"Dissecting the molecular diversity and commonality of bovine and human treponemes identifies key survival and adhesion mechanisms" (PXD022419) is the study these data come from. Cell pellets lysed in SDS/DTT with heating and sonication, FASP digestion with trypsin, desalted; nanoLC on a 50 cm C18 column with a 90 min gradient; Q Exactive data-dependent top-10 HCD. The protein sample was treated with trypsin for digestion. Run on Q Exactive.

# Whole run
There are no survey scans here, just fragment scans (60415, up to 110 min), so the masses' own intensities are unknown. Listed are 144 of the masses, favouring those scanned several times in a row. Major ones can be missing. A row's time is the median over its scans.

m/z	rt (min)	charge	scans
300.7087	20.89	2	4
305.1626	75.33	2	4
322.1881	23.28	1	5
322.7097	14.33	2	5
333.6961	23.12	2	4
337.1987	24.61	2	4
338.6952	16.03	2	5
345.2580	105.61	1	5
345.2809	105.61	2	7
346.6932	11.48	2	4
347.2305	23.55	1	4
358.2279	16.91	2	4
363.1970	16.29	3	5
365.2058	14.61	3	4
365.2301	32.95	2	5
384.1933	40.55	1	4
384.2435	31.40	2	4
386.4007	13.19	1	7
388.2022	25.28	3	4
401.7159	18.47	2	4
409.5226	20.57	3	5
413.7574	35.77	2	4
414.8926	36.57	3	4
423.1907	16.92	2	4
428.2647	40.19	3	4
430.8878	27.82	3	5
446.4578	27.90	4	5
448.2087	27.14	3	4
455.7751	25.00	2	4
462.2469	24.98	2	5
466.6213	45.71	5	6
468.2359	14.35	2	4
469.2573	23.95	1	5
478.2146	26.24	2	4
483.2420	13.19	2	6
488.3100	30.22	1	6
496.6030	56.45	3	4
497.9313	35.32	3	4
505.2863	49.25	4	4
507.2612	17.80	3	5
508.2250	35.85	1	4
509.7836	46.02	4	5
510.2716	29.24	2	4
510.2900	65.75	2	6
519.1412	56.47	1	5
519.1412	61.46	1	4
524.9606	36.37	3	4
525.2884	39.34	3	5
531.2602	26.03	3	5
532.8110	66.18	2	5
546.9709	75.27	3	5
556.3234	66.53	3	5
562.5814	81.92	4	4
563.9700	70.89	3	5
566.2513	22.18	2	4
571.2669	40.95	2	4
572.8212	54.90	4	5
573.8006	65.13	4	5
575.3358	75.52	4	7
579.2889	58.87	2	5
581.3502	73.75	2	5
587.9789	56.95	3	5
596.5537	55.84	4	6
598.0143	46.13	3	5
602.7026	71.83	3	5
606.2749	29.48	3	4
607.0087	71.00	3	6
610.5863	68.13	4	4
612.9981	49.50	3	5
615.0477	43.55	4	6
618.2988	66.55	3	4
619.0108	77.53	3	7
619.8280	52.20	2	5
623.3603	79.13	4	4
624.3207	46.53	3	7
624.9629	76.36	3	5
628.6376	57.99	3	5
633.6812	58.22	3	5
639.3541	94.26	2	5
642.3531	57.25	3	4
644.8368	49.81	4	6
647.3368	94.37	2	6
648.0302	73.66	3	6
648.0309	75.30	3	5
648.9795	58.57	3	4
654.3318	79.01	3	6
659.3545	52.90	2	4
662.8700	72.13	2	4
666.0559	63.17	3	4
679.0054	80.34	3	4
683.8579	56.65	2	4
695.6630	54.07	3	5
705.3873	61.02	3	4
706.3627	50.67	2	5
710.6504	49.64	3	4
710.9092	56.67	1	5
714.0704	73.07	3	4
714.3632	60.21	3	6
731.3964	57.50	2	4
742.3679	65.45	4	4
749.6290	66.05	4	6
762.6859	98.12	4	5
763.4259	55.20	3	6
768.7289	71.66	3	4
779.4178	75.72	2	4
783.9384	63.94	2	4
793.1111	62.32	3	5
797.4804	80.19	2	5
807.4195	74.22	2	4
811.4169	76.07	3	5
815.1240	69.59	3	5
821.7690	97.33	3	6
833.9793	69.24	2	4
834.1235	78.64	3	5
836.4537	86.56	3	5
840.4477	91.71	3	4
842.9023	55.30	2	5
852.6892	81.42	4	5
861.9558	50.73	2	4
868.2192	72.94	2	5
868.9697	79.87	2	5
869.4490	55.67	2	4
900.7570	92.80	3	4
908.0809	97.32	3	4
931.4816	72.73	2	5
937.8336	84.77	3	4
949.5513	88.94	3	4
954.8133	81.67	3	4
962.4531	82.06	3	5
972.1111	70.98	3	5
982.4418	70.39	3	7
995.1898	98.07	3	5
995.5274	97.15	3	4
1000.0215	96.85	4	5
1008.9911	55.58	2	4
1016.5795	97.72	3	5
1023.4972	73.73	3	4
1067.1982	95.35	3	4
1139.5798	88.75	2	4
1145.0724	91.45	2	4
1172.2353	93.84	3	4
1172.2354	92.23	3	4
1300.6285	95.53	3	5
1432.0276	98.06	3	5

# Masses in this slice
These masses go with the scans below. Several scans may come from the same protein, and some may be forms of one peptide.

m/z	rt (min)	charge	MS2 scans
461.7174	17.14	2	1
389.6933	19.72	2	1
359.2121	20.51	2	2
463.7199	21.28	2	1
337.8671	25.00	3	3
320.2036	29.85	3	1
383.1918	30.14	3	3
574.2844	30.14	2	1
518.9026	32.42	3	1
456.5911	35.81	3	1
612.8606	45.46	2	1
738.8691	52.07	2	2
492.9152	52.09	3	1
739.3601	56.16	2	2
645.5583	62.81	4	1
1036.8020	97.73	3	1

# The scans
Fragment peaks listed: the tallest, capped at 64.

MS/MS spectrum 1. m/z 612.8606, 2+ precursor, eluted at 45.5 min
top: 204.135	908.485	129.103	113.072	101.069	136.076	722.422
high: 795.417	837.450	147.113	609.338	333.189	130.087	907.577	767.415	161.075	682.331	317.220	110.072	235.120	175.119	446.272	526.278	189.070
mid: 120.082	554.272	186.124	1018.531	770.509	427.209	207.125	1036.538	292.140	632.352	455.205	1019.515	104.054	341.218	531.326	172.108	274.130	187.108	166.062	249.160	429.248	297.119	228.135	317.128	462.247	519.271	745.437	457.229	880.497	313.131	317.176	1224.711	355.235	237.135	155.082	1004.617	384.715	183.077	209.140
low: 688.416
Proposed sequence: YGPHVQLLLGK
How sure: confident, 99%
From: FprA family A-type flavoprotein (FUT82_13570, A0A0B7GWN0, Treponema phagedenis)
Peak labels: 110.07: imm(H), 129.10: y1-H2O, 130.09: y1-NH3, 136.08: imm(Y), 147.11: y1, 186.12: y2-H2O, 187.11: y2-NH3, 204.14: y2, 292.14: int. GPH, 317.22: y3, 341.22: int. VQL, 355.24: int. QLL, 427.21: a4, 455.21: b4, 462.25: int. PHVQ, 526.28: a5, 531.33: y10 2+, 554.27: b5, 682.33: b6, 688.42: int. PHVQLL, 770.51: y7, 795.42: b7, 907.58: y8, 908.49: b8, 1004.62: y9, 1224.71: prec
Apparently also in the isolation window: GMQADLYIGTR (2+), giving 175.12: y1, 189.07: b2, 317.13: b3, 333.19: y3, 446.27: y4, 609.34: y5, 722.42: y6, 837.45: y7, 1036.54: y9

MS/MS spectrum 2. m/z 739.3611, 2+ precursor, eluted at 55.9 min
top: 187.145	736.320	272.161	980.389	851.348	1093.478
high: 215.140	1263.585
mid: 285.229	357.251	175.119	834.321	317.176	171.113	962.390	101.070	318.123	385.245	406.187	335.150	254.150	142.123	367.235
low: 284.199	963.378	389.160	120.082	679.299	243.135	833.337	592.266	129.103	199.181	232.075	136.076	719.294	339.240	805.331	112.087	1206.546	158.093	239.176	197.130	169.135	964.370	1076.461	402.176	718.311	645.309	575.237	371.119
Proposed sequence: TIGIIEN[Deamidated]GSWAC[Carbamidomethyl]R
How sure: confident, 99%
From: FprA family A-type flavoprotein (FUT82_13570, A0A0B7GWN0, Treponema phagedenis)
Peak labels: 112.09: imm(R-NH3), 158.09: y1-NH3, 171.11: int. IG, 175.12: y1, 187.15: a2, 197.13: b2-H2O, 215.14: b2, 232.08: int. AC[Carbamidomethyl], 243.14: int. IE, 254.15: b3-H2O, 272.16: b3, 284.20: int. IGI, 318.12: y2-NH3, 335.15: y2, 357.25: a4, 367.24: b4-H2O, 385.25: b4, 389.16: y3-NH3, 402.18: int. GSWA, 406.19: y3, 575.24: y4-NH3, 592.27: y4, 679.30: y5, 718.31: y6-H2O, 719.29: y6-NH3, 736.32: y6, 833.34: y7-H2O, 834.32: y7-NH3, 851.35: y7, 980.39: y8, 1093.48: y9, 1263.59: y11

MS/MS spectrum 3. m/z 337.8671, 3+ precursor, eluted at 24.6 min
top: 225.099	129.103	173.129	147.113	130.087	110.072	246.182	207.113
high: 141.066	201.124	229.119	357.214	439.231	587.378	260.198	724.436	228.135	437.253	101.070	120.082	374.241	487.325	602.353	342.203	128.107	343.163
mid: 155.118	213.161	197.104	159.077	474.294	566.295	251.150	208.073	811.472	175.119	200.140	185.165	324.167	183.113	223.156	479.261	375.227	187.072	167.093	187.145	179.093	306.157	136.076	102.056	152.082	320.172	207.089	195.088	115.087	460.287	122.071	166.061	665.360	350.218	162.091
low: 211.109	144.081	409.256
Proposed sequence: TVSHLVEVK
How sure: likely, 75%
Could also be: TVSHIVEVK (unlikely, 20%)
Mass alone cannot separate the I and L versions.
From: Large ribosomal subunit protein uL30 (rpmD, A0A0B7GX54, Treponema phagedenis)
Peak labels (top candidate): 102.06: imm(E), 110.07: imm(H), 129.10: y1-H2O, 130.09: y1-NH3, 147.11: y1, 173.13: a2, 183.11: b2-H2O, 201.12: b2, 246.18: y2, 306.16: int. VSH-H2O, 324.17: int. VSH, 342.20: int. LVE, 350.22: int. HLV, 357.21: y3-H2O, 375.23: y3, 437.25: int. VSHL, 474.29: y4, 479.26: int. HLVE, 587.38: y5, 724.44: y6, 811.47: y7

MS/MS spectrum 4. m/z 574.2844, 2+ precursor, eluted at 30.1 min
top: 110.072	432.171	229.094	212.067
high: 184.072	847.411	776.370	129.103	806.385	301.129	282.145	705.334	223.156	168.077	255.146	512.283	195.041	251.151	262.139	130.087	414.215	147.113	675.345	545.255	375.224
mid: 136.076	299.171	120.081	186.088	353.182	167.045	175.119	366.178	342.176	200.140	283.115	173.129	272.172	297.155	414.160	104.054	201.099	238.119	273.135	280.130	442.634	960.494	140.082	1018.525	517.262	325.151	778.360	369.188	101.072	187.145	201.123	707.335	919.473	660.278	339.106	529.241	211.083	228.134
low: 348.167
Proposed sequence: NNIMYHIDK
How sure: confident, 99%
From: FprA family A-type flavoprotein (FUT82_13570, A0A0B7GWN0, Treponema phagedenis)
Peak labels: 104.05: imm(M), 110.07: imm(H), 129.10: y1-H2O, 130.09: y1-NH3, 136.08: imm(Y), 147.11: y1, 201.10: a2, 211.08: b2-H2O, 212.07: b2-NH3, 229.09: b2, 262.14: y2, 325.15: b3-NH3, 342.18: b3, 366.18: int. HID, 375.22: y3, 414.22: int. YHI, 432.17: int. MYH, 512.28: y4, 517.26: y8 2+, 529.24: int. YHID, 545.26: int. IMYH, 675.35: y5, 806.39: y6, 919.47: y7
Apparently also in the isolation window: QGLAAMSTNPR (2+), giving 175.12: y1, 186.09: b2, 272.17: y2, 299.17: b3, 705.33: y6, 776.37: y7, 847.41: y8, 960.49: y9

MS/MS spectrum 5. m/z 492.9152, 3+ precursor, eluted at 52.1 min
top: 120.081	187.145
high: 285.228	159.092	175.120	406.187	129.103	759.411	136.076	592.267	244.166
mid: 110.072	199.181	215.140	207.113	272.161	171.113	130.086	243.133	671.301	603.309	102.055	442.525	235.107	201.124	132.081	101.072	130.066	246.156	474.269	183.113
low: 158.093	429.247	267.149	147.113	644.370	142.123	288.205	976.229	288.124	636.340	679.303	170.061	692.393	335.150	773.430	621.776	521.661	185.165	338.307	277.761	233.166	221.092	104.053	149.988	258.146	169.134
Relative to scan 2, the neutral mass is about 0.98 Da lighter. Recurring here: scan 2's b2, b3, y1, y2, y3, y4 and y5.
Proposed sequence: TIGIIENGSWAC[Carbamidomethyl]R
How sure: confident, 99%
From: FprA family A-type flavoprotein (FUT82_13570, A0A0B7GWN0, Treponema phagedenis)
Peak labels: 102.06: imm(E), 158.09: y1-NH3, 159.09: imm(W), 175.12: y1, 187.15: a2, 215.14: b2, 244.17: a3, 272.16: b3, 288.12: y4-NH3 2+, 335.15: y2, 406.19: y3, 592.27: y4, 679.30: y5

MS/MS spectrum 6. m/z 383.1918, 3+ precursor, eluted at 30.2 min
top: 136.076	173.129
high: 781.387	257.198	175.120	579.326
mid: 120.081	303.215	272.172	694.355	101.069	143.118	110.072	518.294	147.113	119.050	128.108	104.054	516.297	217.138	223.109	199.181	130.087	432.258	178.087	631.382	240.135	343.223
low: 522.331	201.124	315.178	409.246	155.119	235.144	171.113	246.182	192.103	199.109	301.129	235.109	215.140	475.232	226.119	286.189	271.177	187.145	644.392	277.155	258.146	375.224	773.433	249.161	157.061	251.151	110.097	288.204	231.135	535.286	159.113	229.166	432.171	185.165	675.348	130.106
The same neutral mass as scan 4, at another charge and at about the same time. Recurring here: that scan's y1, y3 and y5.
Proposed sequence: NNIMYHIDK
How sure: probable, 90%
From: FprA family A-type flavoprotein (FUT82_13570, A0A0B7GWN0, Treponema phagedenis)
Peak labels: 104.05: imm(M), 110.07: imm(H), 130.09: y1-NH3, 136.08: imm(Y), 147.11: y1, 375.22: y3, 432.17: int. MYH, 675.35: y5
Apparently also in the isolation window: TVYSDFEKR (3+), giving 175.12: y1, 201.12: b2, 303.22: y2, 432.26: y3, 579.33: y4, 694.36: y5, 781.39: y6

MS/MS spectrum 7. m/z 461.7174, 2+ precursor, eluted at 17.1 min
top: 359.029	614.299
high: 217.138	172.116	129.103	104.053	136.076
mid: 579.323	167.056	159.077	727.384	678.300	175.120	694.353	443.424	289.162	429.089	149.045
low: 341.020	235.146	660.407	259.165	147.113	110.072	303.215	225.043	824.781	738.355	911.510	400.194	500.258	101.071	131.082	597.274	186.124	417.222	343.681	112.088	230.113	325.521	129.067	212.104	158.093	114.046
Proposed sequence: MLNM[Oxidation]QNR
How sure: probable, 95%
From: FprA family A-type flavoprotein (FUT82_13570, A0A0B7GWN0, Treponema phagedenis)
Peak labels: 101.07: imm(Q), 104.05: imm(M), 112.09: imm(R-NH3), 158.09: y1-NH3, 175.12: y1, 217.14: a2, 289.16: y2, 400.19: y3-NH3, 417.22: y3, 500.26: y4-CH4SO, 614.30: y5-CH4SO, 678.30: y5, 727.38: y6-CH4SO

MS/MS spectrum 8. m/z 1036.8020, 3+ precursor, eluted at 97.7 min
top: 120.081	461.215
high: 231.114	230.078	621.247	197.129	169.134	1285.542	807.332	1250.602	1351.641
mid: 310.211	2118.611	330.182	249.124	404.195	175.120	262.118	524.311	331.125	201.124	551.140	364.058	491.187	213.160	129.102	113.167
Proposed sequence: unidentified

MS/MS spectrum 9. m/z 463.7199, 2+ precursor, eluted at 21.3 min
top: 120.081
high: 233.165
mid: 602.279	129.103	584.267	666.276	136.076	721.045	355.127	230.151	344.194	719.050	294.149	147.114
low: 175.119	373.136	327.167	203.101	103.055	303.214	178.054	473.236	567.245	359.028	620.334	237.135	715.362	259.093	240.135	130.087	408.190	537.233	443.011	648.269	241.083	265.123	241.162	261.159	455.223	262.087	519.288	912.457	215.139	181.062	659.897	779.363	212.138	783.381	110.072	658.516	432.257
Proposed sequence: FIEENM[Oxidation]K
How sure: confident, 99%
From: FprA family A-type flavoprotein (FUT82_13570, A0A0B7GWN0, Treponema phagedenis)
Peak labels: 120.08: imm(F), 129.10: y1-H2O, 130.09: y1-NH3, 147.11: y1, 230.15: y2-CH4SO, 233.17: a2, 241.08: int. EE-H2O, 259.09: int. EE, 261.16: b2, 262.09: int. NM[Oxidation], 294.15: y2, 344.19: y3-CH4SO, 355.13: int. EEN-H2O, 373.14: int. EEN, 408.19: y3, 473.24: y4-CH4SO, 537.23: y4, 602.28: y5-CH4SO, 648.27: y5-H2O, 666.28: y5, 715.36: y6-CH4SO, 779.36: y6

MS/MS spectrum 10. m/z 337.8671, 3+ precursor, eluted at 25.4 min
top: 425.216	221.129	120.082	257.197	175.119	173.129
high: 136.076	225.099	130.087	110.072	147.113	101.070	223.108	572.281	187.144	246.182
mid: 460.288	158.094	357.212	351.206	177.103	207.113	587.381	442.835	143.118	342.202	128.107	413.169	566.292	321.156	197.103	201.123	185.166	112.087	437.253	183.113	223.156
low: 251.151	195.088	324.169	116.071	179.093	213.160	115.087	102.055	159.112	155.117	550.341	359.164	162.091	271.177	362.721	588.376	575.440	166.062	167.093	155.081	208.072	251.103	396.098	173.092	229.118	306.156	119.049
Proposed sequence: TVSHLVEVK
How sure: likely, 75%
Could also be: TVSHIVEVK (unlikely, 20%)
Mass alone cannot separate the I and L versions.
From: Large ribosomal subunit protein uL30 (rpmD, A0A0B7GX54, Treponema phagedenis)
Peak labels (top candidate): 102.06: imm(E), 110.07: imm(H), 130.09: y1-NH3, 147.11: y1, 173.13: a2, 183.11: b2-H2O, 201.12: b2, 246.18: y2, 306.16: int. VSH-H2O, 324.17: int. VSH, 342.20: int. LVE, 357.21: y3-H2O, 362.72: y6 2+, 425.22: b4, 437.25: int. VSHL, 587.38: y5

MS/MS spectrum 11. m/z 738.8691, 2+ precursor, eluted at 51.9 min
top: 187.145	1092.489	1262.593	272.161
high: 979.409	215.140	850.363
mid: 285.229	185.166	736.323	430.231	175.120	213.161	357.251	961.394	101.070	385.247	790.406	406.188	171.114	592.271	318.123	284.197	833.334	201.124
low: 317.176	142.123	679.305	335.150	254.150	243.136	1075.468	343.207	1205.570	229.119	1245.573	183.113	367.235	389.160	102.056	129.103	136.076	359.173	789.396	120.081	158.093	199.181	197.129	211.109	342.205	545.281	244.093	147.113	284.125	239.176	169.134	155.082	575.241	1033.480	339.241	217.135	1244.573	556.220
The same neutral mass as scan 5, at another charge and at about the same time. Recurring here: that scan's b2, b3, y1, y2, y3, y4 and y5.
Proposed sequence: TIGIIENGSWAC[Carbamidomethyl]R
How sure: confident, 99%
From: FprA family A-type flavoprotein (FUT82_13570, A0A0B7GWN0, Treponema phagedenis)
Peak labels: 102.06: imm(E), 158.09: y1-NH3, 171.11: int. IG, 175.12: y1, 187.15: a2, 197.13: b2-H2O, 215.14: b2, 243.14: int. IE, 244.09: int. EN, 254.15: b3-H2O, 272.16: b3, 284.20: int. IGI, 318.12: y2-NH3, 335.15: y2, 357.25: a4, 367.24: b4-H2O, 385.25: b4, 389.16: y3-NH3, 406.19: y3, 575.24: y4-NH3, 592.27: y4, 679.31: y5, 736.32: y6, 833.33: y7-NH3, 850.36: y7, 961.39: y8-H2O, 979.41: y8, 1075.47: y9-NH3, 1092.49: y9, 1205.57: y10, 1245.57: y11-NH3, 1262.59: y11

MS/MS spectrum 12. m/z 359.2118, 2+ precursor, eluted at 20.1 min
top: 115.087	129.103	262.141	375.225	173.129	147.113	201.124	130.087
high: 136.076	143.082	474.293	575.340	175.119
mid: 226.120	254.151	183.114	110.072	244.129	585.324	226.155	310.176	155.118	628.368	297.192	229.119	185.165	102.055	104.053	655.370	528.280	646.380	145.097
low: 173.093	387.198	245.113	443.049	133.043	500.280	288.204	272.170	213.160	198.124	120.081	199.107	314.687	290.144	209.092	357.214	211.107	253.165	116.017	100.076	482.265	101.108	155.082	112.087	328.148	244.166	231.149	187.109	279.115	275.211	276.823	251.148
Proposed sequence: AATVLDK
How sure: confident, 99%
From: FprA family A-type flavoprotein (FUT82_13570, A0A0B7GWN0, Treponema phagedenis)
Peak labels: 101.11: imm(K), 115.09: a2, 129.10: y1-H2O, 130.09: y1-NH3, 143.08: b2, 145.10: int. AT-CO, 147.11: y1, 155.08: int. AT-H2O, 173.09: int. AT, 173.13: int. TV-CO, 183.11: int. TV-H2O, 185.17: int. VL-CO, 201.12: int. TV, 213.16: int. VL, 226.12: b3-H2O, 229.12: int. LD, 244.13: b3, 245.11: y2-NH3, 262.14: y2, 314.69: y6-H2O 2+, 357.21: y3-H2O, 375.23: y3, 474.29: y4, 575.34: y5, 628.37: y6-H2O, 646.38: y6

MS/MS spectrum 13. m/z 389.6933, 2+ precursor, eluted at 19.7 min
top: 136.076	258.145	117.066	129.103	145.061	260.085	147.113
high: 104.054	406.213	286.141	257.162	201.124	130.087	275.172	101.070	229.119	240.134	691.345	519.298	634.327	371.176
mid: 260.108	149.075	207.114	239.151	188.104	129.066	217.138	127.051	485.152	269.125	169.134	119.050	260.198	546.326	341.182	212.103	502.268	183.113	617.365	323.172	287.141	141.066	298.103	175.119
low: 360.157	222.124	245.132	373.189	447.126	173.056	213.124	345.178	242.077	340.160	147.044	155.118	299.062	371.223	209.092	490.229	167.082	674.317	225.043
Proposed sequence: SGDLMQK
How sure: confident, 99%
From: FprA family A-type flavoprotein (FUT82_13570, A0A0B7GWN0, Treponema phagedenis)
Peak labels: 101.07: imm(Q), 104.05: imm(M), 117.07: a2, 127.05: b2-H2O, 129.10: y1-H2O, 130.09: y1-NH3, 145.06: b2, 147.11: y1, 173.06: int. GD, 201.12: int. DL-CO, 217.14: int. LM-CO, 229.12: int. DL, 242.08: b3-H2O, 245.13: int. LM, 257.16: y2-H2O, 258.15: y2-NH3, 260.11: int. MQ, 275.17: y2, 286.14: int. GDL, 360.16: int. DLM, 373.19: int. LMQ, 406.21: y3, 502.27: y4-NH3, 519.30: y4, 634.33: y5, 674.32: y6-NH3, 691.35: y6

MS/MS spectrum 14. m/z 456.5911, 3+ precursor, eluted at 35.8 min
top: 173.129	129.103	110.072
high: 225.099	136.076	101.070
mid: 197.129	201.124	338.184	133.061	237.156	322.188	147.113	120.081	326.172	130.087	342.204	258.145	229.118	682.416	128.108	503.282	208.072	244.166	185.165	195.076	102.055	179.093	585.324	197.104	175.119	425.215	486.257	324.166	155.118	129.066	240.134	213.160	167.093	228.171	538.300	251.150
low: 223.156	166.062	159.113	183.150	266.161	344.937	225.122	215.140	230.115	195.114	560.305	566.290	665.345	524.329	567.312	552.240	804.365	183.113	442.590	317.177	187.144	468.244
Proposed sequence: TVSHLVEVKELN
How sure: likely, 70%
Could also be: TVSHIVEVKELN (unlikely, 20%)
Mass alone cannot separate the I and L versions.
From: Large ribosomal subunit protein uL30 (rpmD, A0A0B7GX54, Treponema phagedenis)
Peak labels (top candidate): 102.06: imm(E), 110.07: imm(H), 133.06: y1, 173.13: a2, 183.11: b2-H2O, 201.12: b2, 229.12: y2-NH3, 324.17: int. VSH, 338.18: int. SHL, 342.20: int. LVE, 425.22: b4, 486.26: y4-NH3, 503.28: y4, 538.30: b5, 585.32: y5-NH3

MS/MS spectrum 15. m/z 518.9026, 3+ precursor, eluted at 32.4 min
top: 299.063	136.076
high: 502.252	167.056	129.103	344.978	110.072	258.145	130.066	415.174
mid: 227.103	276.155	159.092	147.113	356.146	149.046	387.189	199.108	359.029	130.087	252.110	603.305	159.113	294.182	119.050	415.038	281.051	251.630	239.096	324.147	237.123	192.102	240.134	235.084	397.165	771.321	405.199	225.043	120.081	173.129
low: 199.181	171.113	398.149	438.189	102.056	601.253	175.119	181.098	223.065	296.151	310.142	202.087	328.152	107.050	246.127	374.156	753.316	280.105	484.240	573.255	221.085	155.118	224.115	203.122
Proposed sequence: YNHWSTYTPEEK
How sure: confident, 99%
From: FprA family A-type flavoprotein (FUT82_13570, A0A0B7GWN0, Treponema phagedenis)
Peak labels: 102.06: imm(E), 110.07: imm(H), 129.10: y1-H2O, 130.09: y1-NH3, 136.08: imm(Y), 147.11: y1, 159.09: imm(W), 171.11: int. TP-CO, 181.10: int. TP-H2O, 199.11: int. TP, 224.12: int. NH-CO, 227.10: int. PE, 251.63: y4 2+, 252.11: int. NH, 258.15: y2-H2O, 276.16: y2, 296.15: int. HW-CO, 310.14: int. TPE-H2O, 324.15: int. HW, 328.15: int. TPE, 356.15: int. PEE, 387.19: y3-H2O, 397.17: b3-H2O, 398.15: b3-NH3, 405.20: y3, 415.17: b3, 438.19: int. NHW, 484.24: y4-H2O, 502.25: y4, 573.26: a4, 601.25: b4, 603.31: y5, 771.32: b6-H2O

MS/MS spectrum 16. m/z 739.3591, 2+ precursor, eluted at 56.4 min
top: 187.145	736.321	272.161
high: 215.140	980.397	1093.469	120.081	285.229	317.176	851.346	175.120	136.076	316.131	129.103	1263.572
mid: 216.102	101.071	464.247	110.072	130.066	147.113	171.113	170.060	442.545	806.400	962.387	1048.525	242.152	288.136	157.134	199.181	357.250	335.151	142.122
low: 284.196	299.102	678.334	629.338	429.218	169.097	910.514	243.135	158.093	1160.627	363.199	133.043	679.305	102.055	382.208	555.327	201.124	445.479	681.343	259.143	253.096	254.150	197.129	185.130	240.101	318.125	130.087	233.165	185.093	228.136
Same precursor as scan 2. Shared peaks include scan 2's y1, y2, y5, y6, y7, y8, y9 and y11.
Proposed sequence: TIGIIEN[Deamidated]GSWAC[Carbamidomethyl]R
How sure: confident, 99%
From: FprA family A-type flavoprotein (FUT82_13570, A0A0B7GWN0, Treponema phagedenis)
Peak labels: 102.06: imm(E), 133.04: imm(C(cam)), 158.09: y1-NH3, 171.11: int. IG, 175.12: y1, 187.15: a2, 197.13: b2-H2O, 215.14: b2, 243.14: int. IE, 254.15: b3-H2O, 272.16: b3, 284.20: int. IGI, 318.13: y2-NH3, 335.15: y2, 679.31: y5, 736.32: y6, 851.35: y7, 962.39: y8-H2O, 980.40: y8, 1093.47: y9, 1263.57: y11

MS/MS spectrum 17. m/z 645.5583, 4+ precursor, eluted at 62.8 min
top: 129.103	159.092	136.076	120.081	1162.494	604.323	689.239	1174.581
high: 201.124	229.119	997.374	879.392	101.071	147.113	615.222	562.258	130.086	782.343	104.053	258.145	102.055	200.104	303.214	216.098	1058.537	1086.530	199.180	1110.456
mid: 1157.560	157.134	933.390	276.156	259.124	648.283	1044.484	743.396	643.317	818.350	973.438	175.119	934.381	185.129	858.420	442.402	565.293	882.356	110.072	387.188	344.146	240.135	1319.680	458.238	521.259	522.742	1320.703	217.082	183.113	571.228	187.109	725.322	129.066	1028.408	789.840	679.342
Proposed sequence: DKEKEIDDLAQAIIDSM[Oxidation]NEEEK
How sure: confident, 99%
From: FprA family A-type flavoprotein (FUT82_13570, A0A0B7GWN0, Treponema phagedenis)
Peak labels: 101.07: imm(Q), 102.06: imm(E), 104.05: imm(M), 129.10: y1-H2O, 130.09: y1-NH3, 147.11: y1, 258.15: y2-H2O, 259.12: y2-NH3, 276.16: y2, 344.15: int. IDD, 387.19: y3-H2O, 643.32: b11 2+, 648.28: y5, 743.40: b6, 818.35: y7-CH4SO, 858.42: b7, 882.36: y7, 973.44: b8, 997.37: y8, 1058.54: a9, 1086.53: b9, 1110.46: y9, 1157.56: b10

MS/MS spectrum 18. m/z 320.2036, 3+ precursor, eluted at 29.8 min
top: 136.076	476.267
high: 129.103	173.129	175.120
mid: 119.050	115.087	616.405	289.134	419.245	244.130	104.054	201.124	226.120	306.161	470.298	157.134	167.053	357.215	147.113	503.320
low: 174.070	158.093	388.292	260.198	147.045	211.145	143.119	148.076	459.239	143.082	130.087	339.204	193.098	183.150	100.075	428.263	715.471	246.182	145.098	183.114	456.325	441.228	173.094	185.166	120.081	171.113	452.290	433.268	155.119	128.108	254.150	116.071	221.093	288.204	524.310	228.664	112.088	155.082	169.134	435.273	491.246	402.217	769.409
Compared with scan 12, this peptide measures about 241.18 Da heavier. The peaks in common include scan 12's b2, b3 and y1. Moved by the same mass: that scan's y2 to 503.32 (y4 here), y3 to 616.41 (y5 here), y4 to 715.47 (y6 here).
Proposed sequence: AATVLDKIK
How sure: probable, 90%
From: FprA family A-type flavoprotein (FUT82_13570, A0A0B7GWN0, Treponema phagedenis)
Peak labels: 115.09: a2, 129.10: y1-H2O, 130.09: y1-NH3, 143.08: b2, 147.11: y1, 226.12: b3-H2O, 244.13: b3, 260.20: y2, 388.29: y3, 435.27: y8-H2O 2+, 503.32: y4, 616.41: y5, 715.47: y6

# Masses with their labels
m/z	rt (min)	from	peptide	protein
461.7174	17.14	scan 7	MLNM[Oxidation]QNR	FprA family A-type flavoprotein (A0A0B7GWN0)
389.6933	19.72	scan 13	SGDLMQK	FprA family A-type flavoprotein (A0A0B7GWN0)
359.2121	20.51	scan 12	AATVLDK	FprA family A-type flavoprotein (A0A0B7GWN0)
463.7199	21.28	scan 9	FIEENM[Oxidation]K	FprA family A-type flavoprotein (A0A0B7GWN0)
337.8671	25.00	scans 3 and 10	TVSHLVEVK (I or L uncertain)	rpmD
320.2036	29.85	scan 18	AATVLDKIK	FprA family A-type flavoprotein (A0A0B7GWN0)
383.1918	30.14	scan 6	NNIMYHIDK	FprA family A-type flavoprotein (A0A0B7GWN0)
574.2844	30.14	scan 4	NNIMYHIDK	FprA family A-type flavoprotein (A0A0B7GWN0)
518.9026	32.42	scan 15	YNHWSTYTPEEK	FprA family A-type flavoprotein (A0A0B7GWN0)
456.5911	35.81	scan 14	TVSHLVEVKELN (I or L uncertain)	rpmD
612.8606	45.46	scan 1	YGPHVQLLLGK	FprA family A-type flavoprotein (A0A0B7GWN0)
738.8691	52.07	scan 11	TIGIIENGSWAC[Carbamidomethyl]R	FprA family A-type flavoprotein (A0A0B7GWN0)
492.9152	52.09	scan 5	TIGIIENGSWAC[Carbamidomethyl]R	FprA family A-type flavoprotein (A0A0B7GWN0)
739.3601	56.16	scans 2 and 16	TIGIIEN[Deamidated]GSWAC[Carbamidomethyl]R	FprA family A-type flavoprotein (A0A0B7GWN0)
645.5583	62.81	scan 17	DKEKEIDDLAQAIIDSM[Oxidation]NEEEK	FprA family A-type flavoprotein (A0A0B7GWN0)
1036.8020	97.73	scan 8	unknown	-

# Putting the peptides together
- Scans 1, 2, 4, 5, 6, 7, 9, 11, 12, 13, 15, 16, 17 and 18: 10 peptides of FprA family A-type flavoprotein (FUT82_13570, A0A0B7GWN0, Treponema phagedenis). These scans cover residues 205-224, 236-256, 335-368 and 386-407 of its 407 residues.
- Scans 3, 10 and 14: 2 peptides of Large ribosomal subunit protein uL30 (rpmD, A0A0B7GX54, Treponema phagedenis). These scans cover residues 50-61 of its 61 residues.